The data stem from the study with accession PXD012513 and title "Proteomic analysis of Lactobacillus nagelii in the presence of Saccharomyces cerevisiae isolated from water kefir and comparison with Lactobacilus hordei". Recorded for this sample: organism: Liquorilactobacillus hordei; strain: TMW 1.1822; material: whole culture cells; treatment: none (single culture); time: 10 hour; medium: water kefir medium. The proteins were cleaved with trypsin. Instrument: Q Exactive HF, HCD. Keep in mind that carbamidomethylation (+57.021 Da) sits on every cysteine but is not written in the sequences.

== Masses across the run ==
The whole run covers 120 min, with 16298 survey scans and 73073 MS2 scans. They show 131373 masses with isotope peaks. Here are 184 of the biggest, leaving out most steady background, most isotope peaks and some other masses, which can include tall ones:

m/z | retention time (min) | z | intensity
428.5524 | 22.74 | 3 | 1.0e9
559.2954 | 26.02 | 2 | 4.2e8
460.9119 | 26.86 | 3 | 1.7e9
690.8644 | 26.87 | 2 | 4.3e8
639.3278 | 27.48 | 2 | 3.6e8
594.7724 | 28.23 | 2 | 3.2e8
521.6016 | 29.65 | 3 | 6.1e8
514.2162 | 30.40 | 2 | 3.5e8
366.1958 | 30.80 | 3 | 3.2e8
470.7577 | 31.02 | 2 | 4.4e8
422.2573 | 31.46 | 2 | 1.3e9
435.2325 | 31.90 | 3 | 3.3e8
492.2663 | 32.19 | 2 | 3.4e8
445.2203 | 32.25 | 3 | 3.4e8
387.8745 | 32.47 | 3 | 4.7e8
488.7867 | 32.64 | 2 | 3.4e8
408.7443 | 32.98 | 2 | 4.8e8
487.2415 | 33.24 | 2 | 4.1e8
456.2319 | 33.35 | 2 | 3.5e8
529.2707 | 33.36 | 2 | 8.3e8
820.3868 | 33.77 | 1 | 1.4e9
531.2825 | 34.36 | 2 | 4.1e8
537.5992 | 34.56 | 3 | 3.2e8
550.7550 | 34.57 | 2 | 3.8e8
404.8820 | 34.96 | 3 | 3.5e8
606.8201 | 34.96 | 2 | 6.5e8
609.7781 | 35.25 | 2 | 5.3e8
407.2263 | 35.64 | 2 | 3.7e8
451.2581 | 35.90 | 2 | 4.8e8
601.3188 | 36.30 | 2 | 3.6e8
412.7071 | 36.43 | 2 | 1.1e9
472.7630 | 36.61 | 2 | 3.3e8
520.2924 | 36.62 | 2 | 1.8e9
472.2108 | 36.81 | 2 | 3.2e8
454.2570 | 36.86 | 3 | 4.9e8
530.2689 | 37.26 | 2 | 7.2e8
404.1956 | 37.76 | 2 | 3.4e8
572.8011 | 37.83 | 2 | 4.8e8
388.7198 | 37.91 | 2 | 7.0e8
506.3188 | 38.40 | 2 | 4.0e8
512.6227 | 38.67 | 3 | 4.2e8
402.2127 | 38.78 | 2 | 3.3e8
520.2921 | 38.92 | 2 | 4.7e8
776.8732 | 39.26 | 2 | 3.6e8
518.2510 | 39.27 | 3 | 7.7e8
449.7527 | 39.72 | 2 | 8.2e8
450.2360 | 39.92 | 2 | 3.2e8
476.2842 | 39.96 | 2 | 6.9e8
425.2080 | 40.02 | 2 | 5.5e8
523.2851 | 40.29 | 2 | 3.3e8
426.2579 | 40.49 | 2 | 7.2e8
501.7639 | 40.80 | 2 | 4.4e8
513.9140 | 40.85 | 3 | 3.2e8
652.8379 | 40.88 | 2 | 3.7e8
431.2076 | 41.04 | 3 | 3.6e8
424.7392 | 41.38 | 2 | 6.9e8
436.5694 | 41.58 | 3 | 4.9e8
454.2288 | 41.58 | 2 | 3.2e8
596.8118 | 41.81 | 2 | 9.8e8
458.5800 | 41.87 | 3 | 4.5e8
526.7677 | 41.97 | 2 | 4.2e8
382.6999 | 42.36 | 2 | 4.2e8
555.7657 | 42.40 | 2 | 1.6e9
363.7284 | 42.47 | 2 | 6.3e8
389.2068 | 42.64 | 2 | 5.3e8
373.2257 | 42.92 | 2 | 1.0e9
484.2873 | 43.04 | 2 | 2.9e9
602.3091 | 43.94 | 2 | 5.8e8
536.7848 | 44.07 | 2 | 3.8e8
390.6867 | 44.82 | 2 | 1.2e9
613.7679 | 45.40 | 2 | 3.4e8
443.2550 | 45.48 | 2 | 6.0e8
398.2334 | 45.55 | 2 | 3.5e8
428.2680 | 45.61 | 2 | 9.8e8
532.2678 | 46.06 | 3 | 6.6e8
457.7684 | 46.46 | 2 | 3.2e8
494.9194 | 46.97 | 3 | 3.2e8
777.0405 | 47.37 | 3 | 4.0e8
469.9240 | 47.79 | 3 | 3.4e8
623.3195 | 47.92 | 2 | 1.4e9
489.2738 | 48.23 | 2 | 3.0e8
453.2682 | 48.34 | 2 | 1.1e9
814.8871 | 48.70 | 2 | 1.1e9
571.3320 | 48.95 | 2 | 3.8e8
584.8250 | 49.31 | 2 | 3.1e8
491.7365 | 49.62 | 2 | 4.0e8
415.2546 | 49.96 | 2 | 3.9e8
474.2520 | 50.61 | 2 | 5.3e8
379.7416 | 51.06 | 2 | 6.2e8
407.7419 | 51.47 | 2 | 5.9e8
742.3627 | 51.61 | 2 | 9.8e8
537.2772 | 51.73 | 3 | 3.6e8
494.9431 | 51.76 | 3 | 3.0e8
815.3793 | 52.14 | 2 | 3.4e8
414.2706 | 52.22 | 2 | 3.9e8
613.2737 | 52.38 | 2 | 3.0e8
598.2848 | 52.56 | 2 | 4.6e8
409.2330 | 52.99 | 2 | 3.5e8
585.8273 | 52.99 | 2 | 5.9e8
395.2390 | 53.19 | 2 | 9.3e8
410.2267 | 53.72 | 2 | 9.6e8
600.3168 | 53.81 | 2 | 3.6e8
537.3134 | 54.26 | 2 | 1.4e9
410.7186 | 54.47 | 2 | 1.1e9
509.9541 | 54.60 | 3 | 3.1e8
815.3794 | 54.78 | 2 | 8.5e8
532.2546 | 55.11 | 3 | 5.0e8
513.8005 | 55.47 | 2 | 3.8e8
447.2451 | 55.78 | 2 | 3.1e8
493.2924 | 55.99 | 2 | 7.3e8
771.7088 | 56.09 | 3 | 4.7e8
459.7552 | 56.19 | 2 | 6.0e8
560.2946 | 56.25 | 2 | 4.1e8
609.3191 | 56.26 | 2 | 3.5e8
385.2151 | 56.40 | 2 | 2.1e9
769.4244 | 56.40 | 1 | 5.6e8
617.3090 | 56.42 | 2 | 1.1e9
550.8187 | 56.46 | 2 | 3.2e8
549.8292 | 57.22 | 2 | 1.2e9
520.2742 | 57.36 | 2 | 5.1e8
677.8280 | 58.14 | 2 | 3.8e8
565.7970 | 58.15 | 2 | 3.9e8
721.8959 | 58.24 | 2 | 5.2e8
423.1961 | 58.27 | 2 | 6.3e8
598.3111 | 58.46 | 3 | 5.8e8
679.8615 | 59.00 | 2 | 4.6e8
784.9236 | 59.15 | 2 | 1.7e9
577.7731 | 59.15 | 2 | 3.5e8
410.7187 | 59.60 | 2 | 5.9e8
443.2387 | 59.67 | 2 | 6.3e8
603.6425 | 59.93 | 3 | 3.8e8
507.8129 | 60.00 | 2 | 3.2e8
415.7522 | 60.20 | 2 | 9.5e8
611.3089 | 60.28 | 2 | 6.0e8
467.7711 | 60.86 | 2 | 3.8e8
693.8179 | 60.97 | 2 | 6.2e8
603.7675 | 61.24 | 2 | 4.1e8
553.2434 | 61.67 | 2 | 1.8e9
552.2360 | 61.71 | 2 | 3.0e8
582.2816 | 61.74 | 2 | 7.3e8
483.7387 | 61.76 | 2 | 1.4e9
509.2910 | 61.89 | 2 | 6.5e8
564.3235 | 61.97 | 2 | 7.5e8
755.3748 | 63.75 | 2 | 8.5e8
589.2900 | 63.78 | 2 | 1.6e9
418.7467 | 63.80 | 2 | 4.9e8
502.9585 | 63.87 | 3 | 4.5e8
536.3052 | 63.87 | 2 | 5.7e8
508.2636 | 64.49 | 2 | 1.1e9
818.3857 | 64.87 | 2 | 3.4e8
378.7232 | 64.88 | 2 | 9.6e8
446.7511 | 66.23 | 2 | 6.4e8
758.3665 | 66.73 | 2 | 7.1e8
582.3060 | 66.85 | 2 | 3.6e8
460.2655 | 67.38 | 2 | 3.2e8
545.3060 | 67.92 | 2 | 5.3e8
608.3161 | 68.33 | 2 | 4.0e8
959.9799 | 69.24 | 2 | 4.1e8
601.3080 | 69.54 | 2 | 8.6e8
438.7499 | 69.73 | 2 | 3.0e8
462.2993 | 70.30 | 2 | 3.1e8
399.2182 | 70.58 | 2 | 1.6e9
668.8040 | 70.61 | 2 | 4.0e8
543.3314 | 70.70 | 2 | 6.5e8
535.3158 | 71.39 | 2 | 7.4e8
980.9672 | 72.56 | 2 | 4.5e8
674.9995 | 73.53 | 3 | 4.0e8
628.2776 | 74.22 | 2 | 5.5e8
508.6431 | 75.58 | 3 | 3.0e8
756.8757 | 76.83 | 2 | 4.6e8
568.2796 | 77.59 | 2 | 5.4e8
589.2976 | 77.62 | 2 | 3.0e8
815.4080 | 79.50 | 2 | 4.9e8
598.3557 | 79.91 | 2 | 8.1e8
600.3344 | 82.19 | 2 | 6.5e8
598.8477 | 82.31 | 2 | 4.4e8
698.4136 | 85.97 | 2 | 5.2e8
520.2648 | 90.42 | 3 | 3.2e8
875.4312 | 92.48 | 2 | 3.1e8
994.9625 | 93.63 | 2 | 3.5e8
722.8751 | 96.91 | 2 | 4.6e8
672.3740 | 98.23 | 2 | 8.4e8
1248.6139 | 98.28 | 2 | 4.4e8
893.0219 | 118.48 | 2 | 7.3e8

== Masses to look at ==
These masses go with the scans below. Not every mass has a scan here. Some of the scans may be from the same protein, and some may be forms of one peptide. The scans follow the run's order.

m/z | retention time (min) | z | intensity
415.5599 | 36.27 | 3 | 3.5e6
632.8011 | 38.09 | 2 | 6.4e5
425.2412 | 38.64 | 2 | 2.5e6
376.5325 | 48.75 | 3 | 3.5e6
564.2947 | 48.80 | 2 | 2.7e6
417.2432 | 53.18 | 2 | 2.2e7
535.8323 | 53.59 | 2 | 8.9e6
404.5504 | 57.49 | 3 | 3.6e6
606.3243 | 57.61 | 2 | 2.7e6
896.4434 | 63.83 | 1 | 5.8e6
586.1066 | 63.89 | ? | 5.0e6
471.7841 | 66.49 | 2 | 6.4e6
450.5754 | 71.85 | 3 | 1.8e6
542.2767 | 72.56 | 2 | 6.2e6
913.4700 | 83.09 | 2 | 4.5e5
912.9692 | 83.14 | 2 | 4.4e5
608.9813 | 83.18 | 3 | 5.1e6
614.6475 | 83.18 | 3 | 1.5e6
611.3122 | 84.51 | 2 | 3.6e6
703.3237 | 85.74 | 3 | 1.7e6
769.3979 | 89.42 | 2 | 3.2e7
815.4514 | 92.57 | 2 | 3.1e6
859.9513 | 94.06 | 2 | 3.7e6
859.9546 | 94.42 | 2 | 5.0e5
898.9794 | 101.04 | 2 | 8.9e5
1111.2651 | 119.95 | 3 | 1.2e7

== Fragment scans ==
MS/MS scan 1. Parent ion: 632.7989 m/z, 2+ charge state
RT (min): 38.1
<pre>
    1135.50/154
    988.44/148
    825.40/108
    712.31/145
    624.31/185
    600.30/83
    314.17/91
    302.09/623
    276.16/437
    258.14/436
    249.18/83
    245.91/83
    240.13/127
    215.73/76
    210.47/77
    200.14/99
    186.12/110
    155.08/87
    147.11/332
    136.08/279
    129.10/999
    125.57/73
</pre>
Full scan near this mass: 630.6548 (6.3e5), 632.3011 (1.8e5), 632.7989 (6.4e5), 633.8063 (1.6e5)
Peak labels: 147.11 [y_1 +K]; 276.16 [y_2 +E]; 712.31 [y_6]; 825.40 [y_7 +I]; 1135.50 [y_9 +YM(+15.99)]; 988.44 [b_8]; 129.10 [y_1-H2O]; 258.14 [y_2-H2O]; 600.30 [precursor-CH4SO++]; 136.08 [imm. Y]
Sequence: KYM(+15.99)ISAYDEK at M+1, 99%
From: 23S rRNA (Uracil-5-)-methyltransferase RumA (BSQ49_01930, A0A3Q8CC92, Liquorilactobacillus hordei)

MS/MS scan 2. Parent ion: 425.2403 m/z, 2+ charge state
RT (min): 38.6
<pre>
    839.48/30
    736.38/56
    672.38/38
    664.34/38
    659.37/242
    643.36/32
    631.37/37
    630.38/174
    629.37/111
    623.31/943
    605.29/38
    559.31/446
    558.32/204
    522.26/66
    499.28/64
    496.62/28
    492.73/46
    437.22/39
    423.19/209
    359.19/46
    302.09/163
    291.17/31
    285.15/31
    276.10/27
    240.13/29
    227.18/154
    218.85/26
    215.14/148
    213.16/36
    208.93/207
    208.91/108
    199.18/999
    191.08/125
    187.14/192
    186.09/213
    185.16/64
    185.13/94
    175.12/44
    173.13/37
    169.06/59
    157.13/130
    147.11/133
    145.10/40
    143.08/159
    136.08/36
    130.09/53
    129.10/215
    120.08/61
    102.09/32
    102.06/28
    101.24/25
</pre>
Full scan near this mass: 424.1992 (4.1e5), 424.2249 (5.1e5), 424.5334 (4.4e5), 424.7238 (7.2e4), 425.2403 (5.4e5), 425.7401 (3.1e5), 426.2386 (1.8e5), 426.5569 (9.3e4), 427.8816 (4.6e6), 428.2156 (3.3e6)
Peak labels: 147.11 [y_1 +K]; 423.19 [y_3 +M(+15.99)E]; 522.26 [y_4 +V]; 623.31 [y_5 +T]; 736.38 [y_6 +I]; 227.18 [b_2 +LI]; 129.10 [y_1-H2O]; 130.09 [y_1-NH3]; 359.19 [y_3-CH4SO]; 559.31 [y_5-CH4SO]; 605.29 [y_5-H2O]; 199.18 [a_2]; 187.14 [internal IT-CO]; 215.14 [internal IT]; 102.06 [imm. E]
Sequence: LITVM(+15.99)EK, 99%
From: Phosphoserine aminotransferase (serC, A0A3Q8CZB0, Liquorilactobacillus hordei)

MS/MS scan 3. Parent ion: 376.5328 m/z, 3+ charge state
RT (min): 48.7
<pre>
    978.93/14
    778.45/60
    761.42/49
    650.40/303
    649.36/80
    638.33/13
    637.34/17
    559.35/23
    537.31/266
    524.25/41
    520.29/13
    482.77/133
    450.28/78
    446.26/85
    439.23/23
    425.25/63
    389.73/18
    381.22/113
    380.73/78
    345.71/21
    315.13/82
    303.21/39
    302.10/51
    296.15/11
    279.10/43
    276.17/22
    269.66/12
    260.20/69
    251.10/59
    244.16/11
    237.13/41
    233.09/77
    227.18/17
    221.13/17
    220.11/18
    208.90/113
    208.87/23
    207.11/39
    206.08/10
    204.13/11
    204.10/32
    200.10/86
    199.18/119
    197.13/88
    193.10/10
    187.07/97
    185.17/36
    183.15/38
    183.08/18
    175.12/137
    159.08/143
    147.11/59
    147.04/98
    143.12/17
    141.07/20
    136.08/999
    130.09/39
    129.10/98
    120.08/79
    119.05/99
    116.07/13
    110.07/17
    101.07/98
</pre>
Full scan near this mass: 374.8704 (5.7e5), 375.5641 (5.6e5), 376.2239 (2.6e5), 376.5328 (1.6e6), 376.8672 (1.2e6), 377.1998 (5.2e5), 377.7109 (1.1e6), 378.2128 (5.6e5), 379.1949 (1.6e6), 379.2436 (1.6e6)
Peak labels: 175.12 [y_1 +R]; 303.21 [y_2 +K]; 450.28 [y_3 +F]; 537.31 [y_4 +S]; 650.40 [y_5 +L]; 778.45 [y_6 +Q]; 389.73 [y_6++]; 425.25 [y_7++ +A]; 482.77 [y_8++ +D]; 279.10 [b_2 +YD]; 520.29 [y_4-NH3]; 761.42 [y_6-NH3]; 380.73 [y_6-H2O++]; 381.22 [y_6-NH3++]; 251.10 [a_2]; 159.08 [internal DA-CO]; 187.07 [internal DA]; 200.10 [internal AQ]; 315.13 [internal DAQ]; 101.07 [imm. Q]; 120.08 [imm. F]; 136.08 [imm. Y]
Sequence: YDAQLSFKR, 99%
From: 23S rRNA (Uracil-5-)-methyltransferase RumA (BSQ49_01930, A0A3Q8CC92, Liquorilactobacillus hordei)

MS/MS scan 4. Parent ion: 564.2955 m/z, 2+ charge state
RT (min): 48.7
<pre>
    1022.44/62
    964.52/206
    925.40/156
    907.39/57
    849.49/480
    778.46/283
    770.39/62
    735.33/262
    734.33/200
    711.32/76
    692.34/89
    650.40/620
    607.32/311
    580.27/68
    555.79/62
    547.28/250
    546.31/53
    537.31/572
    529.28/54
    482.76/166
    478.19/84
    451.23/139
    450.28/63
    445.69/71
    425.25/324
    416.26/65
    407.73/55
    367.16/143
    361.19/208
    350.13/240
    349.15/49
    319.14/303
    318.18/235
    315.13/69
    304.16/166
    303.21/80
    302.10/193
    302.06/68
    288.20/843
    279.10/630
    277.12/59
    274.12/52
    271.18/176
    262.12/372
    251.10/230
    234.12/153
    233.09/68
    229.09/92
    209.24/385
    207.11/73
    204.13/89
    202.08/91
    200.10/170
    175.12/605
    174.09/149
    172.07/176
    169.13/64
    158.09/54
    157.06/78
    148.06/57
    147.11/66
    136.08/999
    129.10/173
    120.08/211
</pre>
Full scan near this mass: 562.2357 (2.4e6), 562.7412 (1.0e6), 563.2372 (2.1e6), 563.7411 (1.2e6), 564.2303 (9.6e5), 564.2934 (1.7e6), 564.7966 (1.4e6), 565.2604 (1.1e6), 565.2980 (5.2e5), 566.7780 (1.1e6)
The same neutral mass as scan 3, at another charge and at about the same time. Shared peaks include that scan's y_1, y_2, y_3, y_4, y_5, y_6, y_7++ and y_8++.
Peak labels: 175.12 [y_1 +R]; 303.21 [y_2 +K]; 450.28 [y_3 +F]; 537.31 [y_4 +S]; 650.40 [y_5 +L]; 778.46 [y_6 +Q]; 849.49 [y_7 +A]; 425.25 [y_7++]; 964.52 [y_8 +D]; 482.76 [y_8++]; 279.10 [b_2 +YD]; 350.13 [b_3 +A]; 478.19 [b_4 +Q]; 158.09 [y_1-NH3]; 251.10 [a_2]; 555.79 [precursor-NH3++]; 200.10 [internal AQ]; 315.13 [internal DAQ]; 120.08 [imm. F]; 136.08 [imm. Y]
Sequence: YDAQLSFKR, 99%
From: 23S rRNA (Uracil-5-)-methyltransferase RumA (BSQ49_01930, A0A3Q8CC92, Liquorilactobacillus hordei)

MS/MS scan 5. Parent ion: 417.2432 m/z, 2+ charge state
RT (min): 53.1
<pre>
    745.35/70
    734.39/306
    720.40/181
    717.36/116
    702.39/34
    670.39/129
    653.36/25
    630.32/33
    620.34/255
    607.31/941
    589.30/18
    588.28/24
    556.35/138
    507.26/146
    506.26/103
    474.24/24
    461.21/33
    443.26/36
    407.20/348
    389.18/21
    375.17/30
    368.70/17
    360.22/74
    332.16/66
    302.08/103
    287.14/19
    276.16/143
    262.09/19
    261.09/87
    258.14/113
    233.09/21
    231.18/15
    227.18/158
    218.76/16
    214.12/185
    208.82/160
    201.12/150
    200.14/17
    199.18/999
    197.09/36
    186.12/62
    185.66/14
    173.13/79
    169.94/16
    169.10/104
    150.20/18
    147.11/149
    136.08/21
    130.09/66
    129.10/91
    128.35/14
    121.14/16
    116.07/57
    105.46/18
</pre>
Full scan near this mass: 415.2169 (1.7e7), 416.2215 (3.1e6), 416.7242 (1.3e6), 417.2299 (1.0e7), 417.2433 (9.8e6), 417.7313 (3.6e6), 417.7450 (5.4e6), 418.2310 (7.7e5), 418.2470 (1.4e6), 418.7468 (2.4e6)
Compared with scan 2, the neutral mass is about 15.99 Da lighter. The peaks in common include scan 2's b_2 and y_1. Moved by the same mass: that scan's y_3 to 407.20, y_4 to 506.26, y_5 to 607.31, y_6 to 720.40.
Peak labels: 147.11 [y_1 +K]; 276.16 [y_2 +E]; 407.20 [y_3 +M]; 506.26 [y_4 +V]; 607.31 [y_5 +T]; 720.40 [y_6 +I]; 227.18 [b_2 +LI]; 129.10 [y_1-H2O]; 130.09 [y_1-NH3]; 258.14 [y_2-H2O]; 389.18 [y_3-H2O]; 589.30 [y_5-H2O]; 702.39 [y_6-H2O]; 199.18 [a_2]; 173.13 [internal TV-CO]; 201.12 [internal TV]; 233.09 [internal ME-CO]; 261.09 [internal ME]; 332.16 [internal TVM]; 461.21 [internal TVME]
Sequence: LITVMEK, 99%
From: Phosphoserine aminotransferase (serC, A0A3Q8CZB0, Liquorilactobacillus hordei)
Further peaks fit a co-eluting peptide: VNIM(+15.99)NVK, 2+, precursor 417.23. Ions: 214.12 [b_2]; 360.22 [y_3]; 474.24 [b_4]; 507.26 [y_4]; 588.28 [b_5]; 620.34 [y_5]; 734.39 [y_6]

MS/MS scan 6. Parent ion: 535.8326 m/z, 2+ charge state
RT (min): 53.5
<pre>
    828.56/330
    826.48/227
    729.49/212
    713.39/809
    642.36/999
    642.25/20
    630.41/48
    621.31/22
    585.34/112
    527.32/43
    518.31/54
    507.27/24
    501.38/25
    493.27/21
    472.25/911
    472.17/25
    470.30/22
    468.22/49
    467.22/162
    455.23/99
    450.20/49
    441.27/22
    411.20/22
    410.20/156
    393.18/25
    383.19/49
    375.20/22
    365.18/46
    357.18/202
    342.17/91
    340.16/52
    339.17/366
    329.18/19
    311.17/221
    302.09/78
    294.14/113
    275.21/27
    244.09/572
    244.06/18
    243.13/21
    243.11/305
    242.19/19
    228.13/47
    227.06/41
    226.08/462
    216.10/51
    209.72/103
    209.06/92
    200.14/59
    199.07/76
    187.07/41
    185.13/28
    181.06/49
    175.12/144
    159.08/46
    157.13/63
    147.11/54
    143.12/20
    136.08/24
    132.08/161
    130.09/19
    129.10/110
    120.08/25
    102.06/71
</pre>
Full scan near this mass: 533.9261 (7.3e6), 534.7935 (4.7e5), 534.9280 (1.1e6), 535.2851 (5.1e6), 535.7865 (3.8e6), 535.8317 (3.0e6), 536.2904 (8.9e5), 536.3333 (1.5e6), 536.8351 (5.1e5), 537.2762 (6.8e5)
Peak labels: 147.11 [y_1 +K]; 275.21 [y_2 +K]; 501.38 [y_4 +LL]; 630.41 [y_5 +E]; 729.49 [y_6 +V]; 828.56 [y_7 +V]; 243.11 [b_2 +NQ]; 129.10 [y_1-H2O]; 130.09 [y_1-NH3]; 470.30 [y_8-NH3++]; 226.08 [b_2-NH3]; 527.32 [precursor-NH3++]; 102.06 [imm. E]
Sequence: NQVVELLKK, 99%
From: 23S rRNA (Uracil-5-)-methyltransferase RumA (BSQ49_01930, A0A3Q8CC92, Liquorilactobacillus hordei)
Further peaks fit a co-eluting peptide: ENLAGLPAER, 2+, precursor 535.28. Ions: 175.12 [y_1]; 244.09 [b_2]; 357.18 [b_3]; 375.20 [y_3]; 472.25 [y_4]; 585.34 [y_5]; 642.36 [y_6]; 713.39 [y_7]; 826.48 [y_8]

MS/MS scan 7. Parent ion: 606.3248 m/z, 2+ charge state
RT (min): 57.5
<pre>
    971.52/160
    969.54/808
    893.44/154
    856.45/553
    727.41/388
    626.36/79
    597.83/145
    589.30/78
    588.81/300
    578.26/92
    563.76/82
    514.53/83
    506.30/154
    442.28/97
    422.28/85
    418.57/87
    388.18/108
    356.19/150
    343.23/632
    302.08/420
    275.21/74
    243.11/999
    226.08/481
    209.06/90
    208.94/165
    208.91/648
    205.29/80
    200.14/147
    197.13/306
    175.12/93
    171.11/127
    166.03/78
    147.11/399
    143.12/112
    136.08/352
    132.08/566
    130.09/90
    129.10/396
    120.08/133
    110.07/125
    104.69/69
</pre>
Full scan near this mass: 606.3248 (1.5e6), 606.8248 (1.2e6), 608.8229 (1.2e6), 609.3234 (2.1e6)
Peak labels: 147.11 [y_1 +K]; 275.21 [y_2 +K]; 422.28 [y_3 +F]; 626.36 [y_5 +GF]; 727.41 [y_6 +T]; 856.45 [y_7 +E]; 969.54 [y_8 +L]; 243.11 [b_2 +NQ]; 356.19 [b_3 +L]; 129.10 [y_1-H2O]; 130.09 [y_1-NH3]; 226.08 [b_2-NH3]; 120.08 [imm. F]
Sequence: NQLETGFFKK, 99%
From: 23S rRNA (Uracil-5-)-methyltransferase RumA (BSQ49_01930, A0A3Q8CC92, Liquorilactobacillus hordei)

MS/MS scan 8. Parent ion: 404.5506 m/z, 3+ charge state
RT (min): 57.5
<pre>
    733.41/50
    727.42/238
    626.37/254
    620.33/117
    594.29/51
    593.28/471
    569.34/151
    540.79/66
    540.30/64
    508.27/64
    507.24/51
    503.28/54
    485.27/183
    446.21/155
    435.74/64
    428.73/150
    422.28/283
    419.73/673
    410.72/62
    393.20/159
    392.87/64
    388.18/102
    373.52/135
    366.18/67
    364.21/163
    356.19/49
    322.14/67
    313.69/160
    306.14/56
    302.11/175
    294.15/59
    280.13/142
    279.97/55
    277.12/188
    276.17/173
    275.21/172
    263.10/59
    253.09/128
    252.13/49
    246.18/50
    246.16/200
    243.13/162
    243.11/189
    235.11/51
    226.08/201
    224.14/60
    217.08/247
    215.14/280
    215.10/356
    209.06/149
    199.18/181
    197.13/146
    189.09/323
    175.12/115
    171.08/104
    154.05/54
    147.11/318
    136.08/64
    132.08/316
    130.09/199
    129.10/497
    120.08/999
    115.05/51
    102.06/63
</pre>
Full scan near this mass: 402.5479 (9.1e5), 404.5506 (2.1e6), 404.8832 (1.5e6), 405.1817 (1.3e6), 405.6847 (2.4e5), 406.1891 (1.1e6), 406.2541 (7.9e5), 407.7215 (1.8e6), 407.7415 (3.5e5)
Same neutral mass as scan 7, at another charge and at about the same time. Recurring here: scan 7's b_2, b_3, y_1, y_2, y_3, y_5 and y_6.
Peak labels: 147.11 [y_1 +K]; 275.21 [y_2 +K]; 422.28 [y_3 +F]; 569.34 [y_4 +F]; 626.37 [y_5 +G]; 313.69 [y_5++]; 727.42 [y_6 +T]; 364.21 [y_6++]; 428.73 [y_7++ +E]; 485.27 [y_8++ +L]; 243.11 [b_2 +NQ]; 356.19 [b_3 +L]; 129.10 [y_1-H2O]; 130.09 [y_1-NH3]; 419.73 [y_7-H2O++]; 540.30 [y_9-H2O++]; 540.79 [y_9-NH3++]; 226.08 [b_2-NH3]; 215.14 [internal LE-CO]; 243.13 [internal LE]; 276.17 [internal FK]; 306.14 [internal TGF]; 102.06 [imm. E]; 120.08 [imm. F]
Sequence: NQLETGFFKK, 99%
From: 23S rRNA (Uracil-5-)-methyltransferase RumA (BSQ49_01930, A0A3Q8CC92, Liquorilactobacillus hordei)

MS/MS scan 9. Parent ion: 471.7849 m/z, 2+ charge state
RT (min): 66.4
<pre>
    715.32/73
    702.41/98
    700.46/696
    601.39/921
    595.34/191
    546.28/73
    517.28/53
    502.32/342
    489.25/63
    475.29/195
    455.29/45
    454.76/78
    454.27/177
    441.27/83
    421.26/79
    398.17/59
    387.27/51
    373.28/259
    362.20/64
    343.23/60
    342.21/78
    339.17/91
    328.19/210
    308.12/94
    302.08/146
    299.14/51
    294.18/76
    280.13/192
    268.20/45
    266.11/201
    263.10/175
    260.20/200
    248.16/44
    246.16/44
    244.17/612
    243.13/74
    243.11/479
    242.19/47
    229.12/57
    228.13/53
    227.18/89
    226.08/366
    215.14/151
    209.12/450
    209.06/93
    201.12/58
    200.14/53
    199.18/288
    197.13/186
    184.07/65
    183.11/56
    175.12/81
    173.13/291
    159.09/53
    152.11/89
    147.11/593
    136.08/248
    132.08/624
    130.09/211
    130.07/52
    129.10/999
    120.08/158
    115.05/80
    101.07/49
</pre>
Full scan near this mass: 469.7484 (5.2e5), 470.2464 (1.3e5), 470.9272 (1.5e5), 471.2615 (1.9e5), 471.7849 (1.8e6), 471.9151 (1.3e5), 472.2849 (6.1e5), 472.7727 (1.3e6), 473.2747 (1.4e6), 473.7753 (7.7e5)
Against scan 6, this peptide measures about 128.10 Da lighter. Recurring here: scan 6's b_2 and y_1. Moved by the same mass: scan 6's y_4 to 373.28 (y_3 here), y_5 to 502.32 (y_4 here), y_6 to 601.39 (y_5 here), y_7 to 700.46 (y_6 here).
Peak labels: 147.11 [y_1 +K]; 260.20 [y_2 +L]; 373.28 [y_3 +L]; 502.32 [y_4 +E]; 601.39 [y_5 +V]; 700.46 [y_6 +V]; 243.11 [b_2 +NQ]; 129.10 [y_1-H2O]; 130.09 [y_1-NH3]; 242.19 [y_2-H2O]; 226.08 [b_2-NH3]; 328.19 [internal VVE]; 342.21 [internal VEL]; 441.27 [internal VVEL]; 101.07 [imm. Q]
Sequence: NQVVELLK, 99%
From: 23S rRNA (Uracil-5-)-methyltransferase RumA (BSQ49_01930, A0A3Q8CC92, Liquorilactobacillus hordei)

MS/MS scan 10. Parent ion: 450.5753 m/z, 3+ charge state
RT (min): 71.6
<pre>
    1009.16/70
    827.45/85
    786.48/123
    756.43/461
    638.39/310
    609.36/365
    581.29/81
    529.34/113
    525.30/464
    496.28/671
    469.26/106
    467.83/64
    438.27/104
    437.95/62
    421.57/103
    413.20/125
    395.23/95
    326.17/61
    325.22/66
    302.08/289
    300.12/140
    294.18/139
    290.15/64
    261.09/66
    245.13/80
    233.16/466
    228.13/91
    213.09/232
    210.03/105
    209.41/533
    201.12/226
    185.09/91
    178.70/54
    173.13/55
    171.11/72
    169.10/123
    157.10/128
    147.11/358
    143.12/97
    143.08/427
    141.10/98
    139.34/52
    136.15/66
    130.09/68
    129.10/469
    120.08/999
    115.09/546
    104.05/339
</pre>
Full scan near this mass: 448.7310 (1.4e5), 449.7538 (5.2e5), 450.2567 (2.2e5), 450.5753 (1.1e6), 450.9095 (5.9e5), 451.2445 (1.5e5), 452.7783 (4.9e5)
Peak labels: 147.11 [y_1 +K]; 438.27 [y_3 +YK]; 525.30 [y_4 +S]; 638.39 [y_5 +L]; 469.26 [y_8++ +PAM]; 421.57 [y_11+++ +PDL]; 185.09 [b_2 +SP]; 300.12 [b_3 +D]; 413.20 [b_4 +L]; 581.29 [b_6 +PA]; 129.10 [y_1-H2O]; 130.09 [y_1-NH3]; 157.10 [a_2]; 326.17 [internal PDL]; 104.05 [imm. M]
Sequence: SPDLPAMLSYKK, 99%
From: Phosphoserine aminotransferase (serC, A0A3Q8CZB0, Liquorilactobacillus hordei)
Further peaks fit a co-eluting peptide: AAFITTFK, 2+, precursor 449.75. Ions: 143.08 [b_2]; 290.15 [b_3]; 294.18 [y_2]; 395.23 [y_3]; 496.28 [y_4]; 609.36 [y_5]; 756.43 [y_6]

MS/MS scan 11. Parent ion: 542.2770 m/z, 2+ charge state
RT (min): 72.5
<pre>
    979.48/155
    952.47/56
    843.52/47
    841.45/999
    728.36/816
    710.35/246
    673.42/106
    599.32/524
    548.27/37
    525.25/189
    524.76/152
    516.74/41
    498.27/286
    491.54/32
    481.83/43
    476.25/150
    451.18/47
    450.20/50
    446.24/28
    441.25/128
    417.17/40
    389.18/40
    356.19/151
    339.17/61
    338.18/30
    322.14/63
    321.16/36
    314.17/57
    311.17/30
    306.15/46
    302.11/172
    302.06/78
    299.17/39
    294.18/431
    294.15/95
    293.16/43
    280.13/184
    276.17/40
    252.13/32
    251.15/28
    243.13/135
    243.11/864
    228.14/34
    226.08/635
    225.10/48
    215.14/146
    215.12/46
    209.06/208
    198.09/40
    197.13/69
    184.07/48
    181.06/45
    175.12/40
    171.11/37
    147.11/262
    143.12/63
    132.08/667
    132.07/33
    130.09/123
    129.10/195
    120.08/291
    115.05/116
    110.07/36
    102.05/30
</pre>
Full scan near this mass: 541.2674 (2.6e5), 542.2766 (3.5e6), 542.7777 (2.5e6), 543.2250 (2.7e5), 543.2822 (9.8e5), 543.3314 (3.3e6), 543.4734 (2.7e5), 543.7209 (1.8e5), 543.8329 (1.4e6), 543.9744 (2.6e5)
Relative to scan 8, this peptide measures about 128.09 Da lighter. Shared peaks include that scan's b_2, b_3 and y_1. Moved by the same mass: scan 8's y_3 to 294.18 (y_2 here), y_4 to 441.25 (y_3 here), y_5 to 498.27 (y_4 here), y_6 to 599.32 (y_5 here).
Peak labels: 147.11 [y_1 +K]; 294.18 [y_2 +F]; 441.25 [y_3 +F]; 498.27 [y_4 +G]; 599.32 [y_5 +T]; 728.36 [y_6 +E]; 841.45 [y_7 +L]; 243.11 [b_2 +NQ]; 356.19 [b_3 +L]; 129.10 [y_1-H2O]; 130.09 [y_1-NH3]; 276.17 [y_2-H2O]; 710.35 [y_6-H2O]; 476.25 [y_8-H2O++]; 225.10 [b_2-H2O]; 226.08 [b_2-NH3]; 338.18 [b_3-H2O]; 339.17 [b_3-NH3]; 215.12 [a_2]; 215.14 [internal LE-CO]; 243.13 [internal LE]; 306.15 [internal TGF]; 102.05 [imm. E]; 120.08 [imm. F]
Sequence: NQLETGFFK, 99%
From: 23S rRNA (Uracil-5-)-methyltransferase RumA (BSQ49_01930, A0A3Q8CC92, Liquorilactobacillus hordei)

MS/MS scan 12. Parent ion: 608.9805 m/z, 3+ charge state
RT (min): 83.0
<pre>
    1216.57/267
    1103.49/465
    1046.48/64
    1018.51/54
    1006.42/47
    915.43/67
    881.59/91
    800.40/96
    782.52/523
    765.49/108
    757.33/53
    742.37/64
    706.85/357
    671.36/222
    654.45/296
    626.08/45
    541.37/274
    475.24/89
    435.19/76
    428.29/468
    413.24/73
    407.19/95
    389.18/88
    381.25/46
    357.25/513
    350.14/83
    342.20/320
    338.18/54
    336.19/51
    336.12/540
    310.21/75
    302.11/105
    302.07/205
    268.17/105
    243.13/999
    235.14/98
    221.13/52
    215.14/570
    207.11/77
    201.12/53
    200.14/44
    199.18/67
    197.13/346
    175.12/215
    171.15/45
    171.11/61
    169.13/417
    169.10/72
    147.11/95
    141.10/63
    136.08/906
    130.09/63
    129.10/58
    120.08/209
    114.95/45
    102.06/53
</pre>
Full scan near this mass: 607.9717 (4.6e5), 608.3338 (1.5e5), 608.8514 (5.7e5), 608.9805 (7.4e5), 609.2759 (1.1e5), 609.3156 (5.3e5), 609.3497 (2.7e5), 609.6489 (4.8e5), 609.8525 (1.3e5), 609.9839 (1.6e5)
Peak labels: 175.12 [y_1 +R]; 338.18 [y_2 +Y]; 475.24 [y_3 +H]; 671.36 [y_5 +PV]; 336.19 [y_5++]; 800.40 [y_6 +E]; 915.43 [y_7 +D]; 1046.48 [y_8 +M]; 1103.49 [y_9 +G]; 1216.57 [y_10 +L]; 706.85 [y_12++ +PV]; 742.37 [y_13++ +A]; 243.13 [b_2 +IE]; 342.20 [b_3 +V]; 413.24 [b_4 +A]; 215.14 [a_2]; 141.10 [internal AP-CO]; 169.10 [internal AP]; 169.13 [internal PV-CO]; 171.11 [internal VA]; 197.13 [internal PV]; 268.17 [internal VAP]; 310.21 [internal PVL]; 381.25 [internal APVL]; 102.06 [imm. E]; 136.08 [imm. Y]
Sequence: IEVAPVLGMDEPVHYR, 99%
From: 23S rRNA (Uracil-5-)-methyltransferase RumA (BSQ49_01930, A0A3Q8CC92, Liquorilactobacillus hordei)

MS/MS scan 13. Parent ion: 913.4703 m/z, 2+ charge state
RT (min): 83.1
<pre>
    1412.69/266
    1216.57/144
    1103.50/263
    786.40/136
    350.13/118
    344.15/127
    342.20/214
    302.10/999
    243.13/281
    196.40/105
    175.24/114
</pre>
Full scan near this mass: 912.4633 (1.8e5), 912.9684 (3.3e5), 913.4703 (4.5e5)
Peak labels: 1103.50 [y_9]; 1216.57 [y_10 +L]; 1412.69 [y_12 +PV]; 243.13 [b_2 +IE]; 342.20 [b_3 +V]
Sequence: IEVAPVLGMDEPVHYR at M+1, 90%
From: 23S rRNA (Uracil-5-)-methyltransferase RumA (BSQ49_01930, A0A3Q8CC92, Liquorilactobacillus hordei)

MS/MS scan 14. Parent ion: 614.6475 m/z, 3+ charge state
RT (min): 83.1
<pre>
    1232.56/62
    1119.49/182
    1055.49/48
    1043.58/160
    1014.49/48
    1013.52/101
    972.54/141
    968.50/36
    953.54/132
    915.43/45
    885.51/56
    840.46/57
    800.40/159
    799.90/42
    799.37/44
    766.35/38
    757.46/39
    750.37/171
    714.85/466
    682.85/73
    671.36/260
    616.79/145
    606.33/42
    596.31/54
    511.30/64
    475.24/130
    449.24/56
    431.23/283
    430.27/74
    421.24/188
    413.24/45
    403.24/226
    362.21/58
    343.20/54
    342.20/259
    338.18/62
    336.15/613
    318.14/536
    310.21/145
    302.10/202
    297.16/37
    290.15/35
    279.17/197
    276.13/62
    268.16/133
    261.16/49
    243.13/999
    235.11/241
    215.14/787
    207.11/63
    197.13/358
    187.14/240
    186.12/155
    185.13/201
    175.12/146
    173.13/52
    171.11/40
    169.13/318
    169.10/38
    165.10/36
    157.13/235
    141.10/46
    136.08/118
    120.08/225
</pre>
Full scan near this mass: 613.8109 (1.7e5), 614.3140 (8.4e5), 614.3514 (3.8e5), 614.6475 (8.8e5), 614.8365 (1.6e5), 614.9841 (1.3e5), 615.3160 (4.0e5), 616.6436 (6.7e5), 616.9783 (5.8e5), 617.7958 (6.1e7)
Peak labels: 175.12 [y_1 +R]; 338.18 [y_2 +Y]; 475.24 [y_3 +H]; 671.36 [y_5 +PV]; 800.40 [y_6 +E]; 915.43 [y_7 +D]; 1119.49 [y_9 +GM(+15.99)]; 1232.56 [y_10 +L]; 616.79 [y_10++]; 714.85 [y_12++ +PV]; 750.37 [y_13++ +A]; 799.90 [y_14++ +V]; 243.13 [b_2 +IE]; 342.20 [b_3 +V]; 413.24 [b_4 +A]; 1055.49 [y_9-CH4SO]; 682.85 [y_12-CH4SO++]; 215.14 [a_2]; 268.16 [internal VAP]; 310.21 [internal PVL]; 318.14 [internal LGM(+15.99)]; 136.08 [imm. Y]
Sequence: IEVAPVLGM(+15.99)DEPVHYR at M+1, 99%
From: 23S rRNA (Uracil-5-)-methyltransferase RumA (BSQ49_01930, A0A3Q8CC92, Liquorilactobacillus hordei)

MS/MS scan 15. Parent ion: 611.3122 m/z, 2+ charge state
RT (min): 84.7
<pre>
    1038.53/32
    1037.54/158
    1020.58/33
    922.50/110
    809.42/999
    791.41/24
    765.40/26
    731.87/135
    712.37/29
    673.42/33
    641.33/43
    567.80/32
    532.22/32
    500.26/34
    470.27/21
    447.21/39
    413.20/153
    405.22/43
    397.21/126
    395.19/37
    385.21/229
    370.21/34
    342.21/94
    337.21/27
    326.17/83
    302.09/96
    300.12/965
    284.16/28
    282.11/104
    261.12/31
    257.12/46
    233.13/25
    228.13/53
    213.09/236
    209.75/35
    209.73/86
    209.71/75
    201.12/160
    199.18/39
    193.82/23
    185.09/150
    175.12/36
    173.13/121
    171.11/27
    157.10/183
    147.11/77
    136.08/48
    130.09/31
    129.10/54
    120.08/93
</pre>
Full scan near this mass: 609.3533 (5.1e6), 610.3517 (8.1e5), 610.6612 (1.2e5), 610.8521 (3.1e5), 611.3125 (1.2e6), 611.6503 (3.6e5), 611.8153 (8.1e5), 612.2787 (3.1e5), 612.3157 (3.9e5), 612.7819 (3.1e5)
Relative to scan 10, the neutral mass is about 128.09 Da lighter. Shared peaks include scan 10's b_2, b_3, b_4 and y_1. Shifted by that mass, divided by the ion's charge: that scan's y_4 to 397.21 (y_3 here), y_8++ to 405.22 (y_7++ here).
Peak labels: 147.11 [y_1 +K]; 397.21 [y_3 +SY]; 641.33 [y_5 +ML]; 712.37 [y_6 +A]; 809.42 [y_7 +P]; 405.22 [y_7++]; 922.50 [y_8 +L]; 1037.54 [y_9 +D]; 567.80 [y_10++ +P]; 185.09 [b_2 +SP]; 300.12 [b_3 +D]; 413.20 [b_4 +L]; 129.10 [y_1-H2O]; 130.09 [y_1-NH3]; 791.41 [y_7-H2O]; 282.11 [b_3-H2O]; 395.19 [b_4-H2O]; 157.10 [a_2]; 385.21 [a_4]; 173.13 [internal LS-CO]; 201.12 [internal LS]; 213.09 [internal PD]; 326.17 [internal PDL]; 500.26 [internal PAMLS]; 136.08 [imm. Y]
Sequence: SPDLPAMLSYK, 99%
From: Phosphoserine aminotransferase (serC, A0A3Q8CZB0, Liquorilactobacillus hordei)

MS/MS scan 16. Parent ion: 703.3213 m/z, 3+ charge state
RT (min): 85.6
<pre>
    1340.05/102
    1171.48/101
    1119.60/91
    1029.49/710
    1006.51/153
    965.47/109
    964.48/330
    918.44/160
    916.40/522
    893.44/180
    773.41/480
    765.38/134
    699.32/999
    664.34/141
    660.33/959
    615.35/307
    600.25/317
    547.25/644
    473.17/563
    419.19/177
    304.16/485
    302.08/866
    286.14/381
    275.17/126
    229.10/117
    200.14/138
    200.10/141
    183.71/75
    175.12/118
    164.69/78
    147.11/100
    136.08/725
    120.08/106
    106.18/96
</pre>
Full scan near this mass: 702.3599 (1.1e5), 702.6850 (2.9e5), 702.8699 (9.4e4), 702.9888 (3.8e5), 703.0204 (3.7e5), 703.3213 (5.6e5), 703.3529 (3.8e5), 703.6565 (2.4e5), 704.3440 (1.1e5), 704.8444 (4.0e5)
Peak labels: 175.12 [y_1 +R]; 304.16 [y_2 +E]; 419.19 [y_3 +D]; 547.25 [y_4 +Q]; 660.33 [y_5 +I]; 773.41 [y_6 +L]; 600.25 [b_5]; 699.32 [b_6 +V]; 1171.48 [b_10]; 229.10 [internal PM]; 473.17 [internal PMED]; 120.08 [imm. F]; 136.08 [imm. Y]
Sequence: NSHNFVPMEDYLIQDER at M+1, 99%
From: 23S rRNA (Uracil-5-)-methyltransferase RumA (BSQ49_01930, A0A3Q8CC92, Liquorilactobacillus hordei)

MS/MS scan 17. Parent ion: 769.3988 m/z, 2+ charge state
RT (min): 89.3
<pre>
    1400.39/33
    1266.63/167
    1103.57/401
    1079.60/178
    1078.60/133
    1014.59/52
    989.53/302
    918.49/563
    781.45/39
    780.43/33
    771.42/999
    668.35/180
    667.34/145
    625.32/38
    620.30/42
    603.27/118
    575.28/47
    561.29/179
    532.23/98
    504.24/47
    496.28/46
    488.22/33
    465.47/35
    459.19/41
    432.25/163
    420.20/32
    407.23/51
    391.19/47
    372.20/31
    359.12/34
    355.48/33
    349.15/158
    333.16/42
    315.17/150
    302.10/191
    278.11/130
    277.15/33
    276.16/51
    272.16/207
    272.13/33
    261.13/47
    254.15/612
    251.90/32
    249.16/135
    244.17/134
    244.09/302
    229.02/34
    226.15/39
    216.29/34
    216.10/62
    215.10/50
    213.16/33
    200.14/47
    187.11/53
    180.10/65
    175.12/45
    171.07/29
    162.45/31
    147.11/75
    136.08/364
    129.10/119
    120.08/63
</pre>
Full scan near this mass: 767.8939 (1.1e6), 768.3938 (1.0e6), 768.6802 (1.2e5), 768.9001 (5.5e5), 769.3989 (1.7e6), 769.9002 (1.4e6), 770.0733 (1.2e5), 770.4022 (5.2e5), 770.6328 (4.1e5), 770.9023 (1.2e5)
Peak labels: 147.11 [y_1 +K]; 276.16 [y_2 +E]; 432.25 [y_4 +GV]; 561.29 [y_5 +E]; 771.42 [y_7 +PI]; 918.49 [y_8 +F]; 989.53 [y_9 +A]; 1103.57 [y_10 +N]; 1266.63 [y_11 +Y]; 272.16 [b_3 +ASL]; 620.30 [b_6 +YNA]; 129.10 [y_1-H2O]; 254.15 [b_3-H2O]; 532.23 [b_5-NH3]; 603.27 [b_6-NH3]; 244.17 [a_3]; 249.16 [internal LY-CO]; 277.15 [internal LY]; 278.11 [internal YN]; 333.16 [internal NAF]; 349.15 [internal YNA]; 625.32 [internal PIEGVE]; 120.08 [imm. F]; 136.08 [imm. Y]
Sequence: ASLYNAFPIEGVEK, 99%
From: Phosphoserine aminotransferase (serC, A0A3Q8CZB0, Liquorilactobacillus hordei)

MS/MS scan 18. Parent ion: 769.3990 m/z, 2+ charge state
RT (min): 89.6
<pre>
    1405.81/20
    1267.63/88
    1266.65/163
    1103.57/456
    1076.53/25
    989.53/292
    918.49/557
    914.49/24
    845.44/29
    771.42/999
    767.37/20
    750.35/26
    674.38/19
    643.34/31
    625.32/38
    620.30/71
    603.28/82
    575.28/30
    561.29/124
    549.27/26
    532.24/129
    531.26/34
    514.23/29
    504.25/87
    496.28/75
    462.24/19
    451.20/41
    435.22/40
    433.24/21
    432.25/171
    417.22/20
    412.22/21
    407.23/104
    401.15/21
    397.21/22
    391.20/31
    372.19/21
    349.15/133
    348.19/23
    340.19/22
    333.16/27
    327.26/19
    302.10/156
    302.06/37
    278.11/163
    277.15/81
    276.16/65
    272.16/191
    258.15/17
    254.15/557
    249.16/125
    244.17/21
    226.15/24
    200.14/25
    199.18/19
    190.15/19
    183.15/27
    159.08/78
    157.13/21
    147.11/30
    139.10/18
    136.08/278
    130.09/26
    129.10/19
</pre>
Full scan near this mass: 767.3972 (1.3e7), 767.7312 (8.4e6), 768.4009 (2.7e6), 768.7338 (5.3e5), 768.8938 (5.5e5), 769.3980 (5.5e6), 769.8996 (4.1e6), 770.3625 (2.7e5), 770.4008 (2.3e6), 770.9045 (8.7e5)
The same precursor as scan 17 and at about the same time. Shared peaks include that scan's y_2, y_4, y_5, y_7, y_8, y_9, y_10 and y_11.
Peak labels: 147.11 [y_1 +K]; 276.16 [y_2 +E]; 432.25 [y_4 +GV]; 561.29 [y_5 +E]; 771.42 [y_7 +PI]; 918.49 [y_8 +F]; 989.53 [y_9 +A]; 1103.57 [y_10 +N]; 1266.65 [y_11 +Y]; 159.08 [b_2 +AS]; 272.16 [b_3 +L]; 435.22 [b_4 +Y]; 549.27 [b_5 +N]; 620.30 [b_6 +A]; 767.37 [b_7 +F]; 129.10 [y_1-H2O]; 130.09 [y_1-NH3]; 258.15 [y_2-H2O]; 254.15 [b_3-H2O]; 417.22 [b_4-H2O]; 531.26 [b_5-H2O]; 532.24 [b_5-NH3]; 603.28 [b_6-NH3]; 750.35 [b_7-NH3]; 244.17 [a_3]; 407.23 [a_4]; 249.16 [internal LY-CO]; 277.15 [internal LY]; 278.11 [internal YN]; 333.16 [internal NAF]; 340.19 [internal PIE]; 349.15 [internal YNA]; 391.20 [internal LYN]; 397.21 [internal PIEG]; 462.24 [internal LYNA]; 496.28 [internal PIEGV]; 625.32 [internal PIEGVE]; 136.08 [imm. Y]
Sequence: ASLYNAFPIEGVEK, 99%
From: Phosphoserine aminotransferase (serC, A0A3Q8CZB0, Liquorilactobacillus hordei)

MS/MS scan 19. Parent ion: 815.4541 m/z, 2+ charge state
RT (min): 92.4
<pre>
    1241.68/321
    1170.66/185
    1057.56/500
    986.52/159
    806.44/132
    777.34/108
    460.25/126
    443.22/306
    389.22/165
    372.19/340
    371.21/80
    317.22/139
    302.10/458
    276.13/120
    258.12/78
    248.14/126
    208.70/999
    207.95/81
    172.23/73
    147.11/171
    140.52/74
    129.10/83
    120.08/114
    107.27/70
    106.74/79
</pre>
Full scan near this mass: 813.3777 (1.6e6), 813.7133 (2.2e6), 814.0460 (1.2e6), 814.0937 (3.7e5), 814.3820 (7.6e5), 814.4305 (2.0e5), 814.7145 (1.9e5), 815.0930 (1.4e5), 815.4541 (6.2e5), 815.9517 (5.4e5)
Peak labels: 147.11 [y_1 +K]; 317.22 [y_3 +GL]; 986.52 [y_9]; 1057.56 [y_10 +A]; 1170.66 [y_11 +L]; 1241.68 [y_12 +A]; 276.13 [b_2 +QF]; 389.22 [b_3 +I]; 460.25 [b_4 +A]; 129.10 [y_1-H2O]; 258.12 [b_2-H2O]; 371.21 [b_3-H2O]; 372.19 [b_3-NH3]; 443.22 [b_4-NH3]; 248.14 [a_2]; 806.44 [precursor-H2O++]; 120.08 [imm. F]
Sequence: QFIALANDNNLVGLK, 99%
From: Phosphoserine aminotransferase (serC, A0A3Q8CZB0, Liquorilactobacillus hordei)

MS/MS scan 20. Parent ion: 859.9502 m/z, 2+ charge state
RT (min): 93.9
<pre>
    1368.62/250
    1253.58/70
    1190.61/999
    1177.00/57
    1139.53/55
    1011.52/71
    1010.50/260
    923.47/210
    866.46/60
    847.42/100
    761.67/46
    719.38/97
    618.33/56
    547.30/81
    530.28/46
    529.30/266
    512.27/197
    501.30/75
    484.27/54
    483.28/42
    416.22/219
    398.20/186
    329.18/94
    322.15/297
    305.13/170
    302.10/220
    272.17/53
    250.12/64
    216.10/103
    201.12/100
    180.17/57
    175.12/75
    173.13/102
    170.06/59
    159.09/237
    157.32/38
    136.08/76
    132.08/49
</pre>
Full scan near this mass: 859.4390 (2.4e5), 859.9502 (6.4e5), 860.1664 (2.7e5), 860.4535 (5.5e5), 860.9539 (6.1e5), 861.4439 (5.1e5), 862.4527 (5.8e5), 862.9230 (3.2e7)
Peak labels: 847.42 [y_8]; 1190.61 [y_11 +PFV]; 201.12 [b_2 +SL]; 416.22 [b_4 +TN]; 529.30 [b_5 +I]; 398.20 [b_4-H2O]; 512.27 [b_5-NH3]; 173.13 [a_2]; 501.30 [a_5]; 216.10 [internal TN]; 329.18 [internal LTN]
Sequence: SLTNIPFVTGNAELDK, 90%
From: Phosphoserine aminotransferase (serC, A0A3Q8CZB0, Liquorilactobacillus hordei)

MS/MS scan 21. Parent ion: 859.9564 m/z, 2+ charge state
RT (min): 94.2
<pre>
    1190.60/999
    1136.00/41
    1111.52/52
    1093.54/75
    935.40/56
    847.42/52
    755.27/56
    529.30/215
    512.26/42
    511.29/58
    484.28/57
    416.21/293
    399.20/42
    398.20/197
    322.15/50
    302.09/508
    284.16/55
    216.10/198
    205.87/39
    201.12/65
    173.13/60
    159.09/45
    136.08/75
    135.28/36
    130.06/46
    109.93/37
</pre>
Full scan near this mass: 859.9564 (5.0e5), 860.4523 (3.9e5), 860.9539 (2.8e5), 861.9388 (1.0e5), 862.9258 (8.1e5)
Same precursor as scan 20 and at about the same time. The peaks in common include scan 20's b_2, b_4, b_5, y_8 and y_11.
Peak labels: 847.42 [y_8]; 1093.54 [y_10 +FV]; 1190.60 [y_11 +P]; 201.12 [b_2 +SL]; 416.21 [b_4 +TN]; 529.30 [b_5 +I]; 284.16 [b_3-H2O]; 398.20 [b_4-H2O]; 511.29 [b_5-H2O]; 173.13 [a_2]; 216.10 [internal TN]
Sequence: SLTNIPFVTGNAELDK, 90%
From: Phosphoserine aminotransferase (serC, A0A3Q8CZB0, Liquorilactobacillus hordei)

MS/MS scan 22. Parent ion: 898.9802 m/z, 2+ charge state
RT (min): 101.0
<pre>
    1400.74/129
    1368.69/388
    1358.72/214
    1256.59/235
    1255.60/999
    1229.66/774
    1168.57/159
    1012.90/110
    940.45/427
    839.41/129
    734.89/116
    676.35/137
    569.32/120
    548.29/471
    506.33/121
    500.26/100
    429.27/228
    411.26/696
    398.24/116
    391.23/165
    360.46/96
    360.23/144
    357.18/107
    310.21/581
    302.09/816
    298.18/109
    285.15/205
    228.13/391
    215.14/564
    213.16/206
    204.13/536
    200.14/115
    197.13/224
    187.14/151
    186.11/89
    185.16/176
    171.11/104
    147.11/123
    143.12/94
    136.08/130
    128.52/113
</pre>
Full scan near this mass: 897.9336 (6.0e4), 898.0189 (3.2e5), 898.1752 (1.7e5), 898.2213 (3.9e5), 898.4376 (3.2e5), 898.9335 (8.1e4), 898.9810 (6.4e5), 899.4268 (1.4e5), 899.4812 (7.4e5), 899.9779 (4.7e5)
Peak labels: 147.11 [y_1 +K]; 204.13 [y_2 +G]; 360.23 [y_4 +GV]; 548.29 [y_6 +GM]; 676.35 [y_7 +Q]; 839.41 [y_8 +Y]; 940.45 [y_9 +T]; 1168.57 [y_11 +DL]; 1255.60 [y_12 +S]; 1368.69 [y_13 +I]; 215.14 [b_2 +LT]; 429.27 [b_4 +LT]; 197.13 [b_2-H2O]; 310.21 [b_3-H2O]; 411.26 [b_4-H2O]; 187.14 [a_2]; 136.08 [imm. Y]
Sequence: LTLTISDLTYQGMGVGK, 99%
From: 23S rRNA (Uracil-5-)-methyltransferase RumA (BSQ49_01930, A0A3Q8CC92, Liquorilactobacillus hordei)

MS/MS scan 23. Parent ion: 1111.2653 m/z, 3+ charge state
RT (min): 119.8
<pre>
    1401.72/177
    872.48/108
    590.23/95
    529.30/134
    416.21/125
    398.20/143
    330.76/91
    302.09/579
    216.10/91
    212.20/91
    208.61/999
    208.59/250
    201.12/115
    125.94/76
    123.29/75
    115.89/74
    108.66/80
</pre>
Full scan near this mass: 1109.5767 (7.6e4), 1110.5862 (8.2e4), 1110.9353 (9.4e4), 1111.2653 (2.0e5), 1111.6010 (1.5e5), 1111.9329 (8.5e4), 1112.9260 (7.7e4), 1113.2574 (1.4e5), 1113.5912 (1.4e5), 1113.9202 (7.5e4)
Peak labels: 201.12 [b_2 +SL]; 416.21 [b_4 +TN]; 529.30 [b_5 +I]; 872.48 [b_8 +PFV]; 398.20 [b_4-H2O]
Sequence: SLTNIPFVTGNAELDKQFIALANDNNLVGLK at M+2, 35%; else SLTNIPFVTGNAELDKQFIALAN(+0.98)DNNLVGLK at M+1, 10%; else SLTNIPFVTGN(+0.98)AELDKQFIALANDNNLVGLK at M+1, 5%; else another sequence or form, 50%
Deamidation and a 13C precursor both add about 1 Da.
From: Phosphoserine aminotransferase (serC, A0A3Q8CZB0, Liquorilactobacillus hordei), if the peptide is right

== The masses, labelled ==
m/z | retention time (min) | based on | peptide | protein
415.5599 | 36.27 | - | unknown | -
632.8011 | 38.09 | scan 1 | KYM(+15.99)ISAYDEK at M+1 | 23S rRNA (Uracil-5-)-methyltransferase RumA (A0A3Q8CC92)
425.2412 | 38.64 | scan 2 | LITVM(+15.99)EK | serC
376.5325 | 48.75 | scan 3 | YDAQLSFKR | 23S rRNA (Uracil-5-)-methyltransferase RumA (A0A3Q8CC92)
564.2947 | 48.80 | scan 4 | YDAQLSFKR | 23S rRNA (Uracil-5-)-methyltransferase RumA (A0A3Q8CC92)
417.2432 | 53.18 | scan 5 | LITVMEK | serC
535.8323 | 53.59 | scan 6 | NQVVELLKK | 23S rRNA (Uracil-5-)-methyltransferase RumA (A0A3Q8CC92)
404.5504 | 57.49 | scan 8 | NQLETGFFKK | 23S rRNA (Uracil-5-)-methyltransferase RumA (A0A3Q8CC92)
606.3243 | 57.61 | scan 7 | NQLETGFFKK | 23S rRNA (Uracil-5-)-methyltransferase RumA (A0A3Q8CC92)
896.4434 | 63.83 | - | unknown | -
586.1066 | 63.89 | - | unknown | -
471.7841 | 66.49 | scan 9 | NQVVELLK | 23S rRNA (Uracil-5-)-methyltransferase RumA (A0A3Q8CC92)
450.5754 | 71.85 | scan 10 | SPDLPAMLSYKK | serC
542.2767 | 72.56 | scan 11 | NQLETGFFK | 23S rRNA (Uracil-5-)-methyltransferase RumA (A0A3Q8CC92)
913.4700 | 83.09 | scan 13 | IEVAPVLGMDEPVHYR at M+1 | 23S rRNA (Uracil-5-)-methyltransferase RumA (A0A3Q8CC92)
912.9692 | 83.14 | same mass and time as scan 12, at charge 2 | IEVAPVLGMDEPVHYR | 23S rRNA (Uracil-5-)-methyltransferase RumA (A0A3Q8CC92)
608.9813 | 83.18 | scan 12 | IEVAPVLGMDEPVHYR | 23S rRNA (Uracil-5-)-methyltransferase RumA (A0A3Q8CC92)
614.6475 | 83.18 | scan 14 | IEVAPVLGM(+15.99)DEPVHYR at M+1 | 23S rRNA (Uracil-5-)-methyltransferase RumA (A0A3Q8CC92)
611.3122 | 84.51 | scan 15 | SPDLPAMLSYK | serC
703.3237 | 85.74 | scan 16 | NSHNFVPMEDYLIQDER at M+1 | 23S rRNA (Uracil-5-)-methyltransferase RumA (A0A3Q8CC92)
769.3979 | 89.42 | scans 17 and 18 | ASLYNAFPIEGVEK | serC
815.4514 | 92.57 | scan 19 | QFIALANDNNLVGLK | serC
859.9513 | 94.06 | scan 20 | SLTNIPFVTGNAELDK | serC
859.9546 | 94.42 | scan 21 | SLTNIPFVTGNAELDK | serC
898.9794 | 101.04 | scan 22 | LTLTISDLTYQGMGVGK | 23S rRNA (Uracil-5-)-methyltransferase RumA (A0A3Q8CC92)
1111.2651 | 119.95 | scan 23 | SLTNIPFVTGNAELDKQFIALANDNNLVGLK at M+2 (only a guess) | serC, if the peptide is right

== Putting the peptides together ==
- Scans 1, 3, 4, 6, 7, 8, 9, 11, 12, 13, 14, 16 and 22: 9 peptides of 23S rRNA (Uracil-5-)-methyltransferase RumA (BSQ49_01930, A0A3Q8CC92, Liquorilactobacillus hordei). These scans cover residues 12-28, 92-109, 115-130, 142-168 and 182-191 of its 458 residues.
- Scans 2, 5, 10, 15, 17, 18, 19, 20 and 21: 6 peptides of Phosphoserine aminotransferase (serC, A0A3Q8CZB0, Liquorilactobacillus hordei). These scans cover residues 217-228, 294-324 and 334-354 of its 363 residues. Scan 23 may belong here too.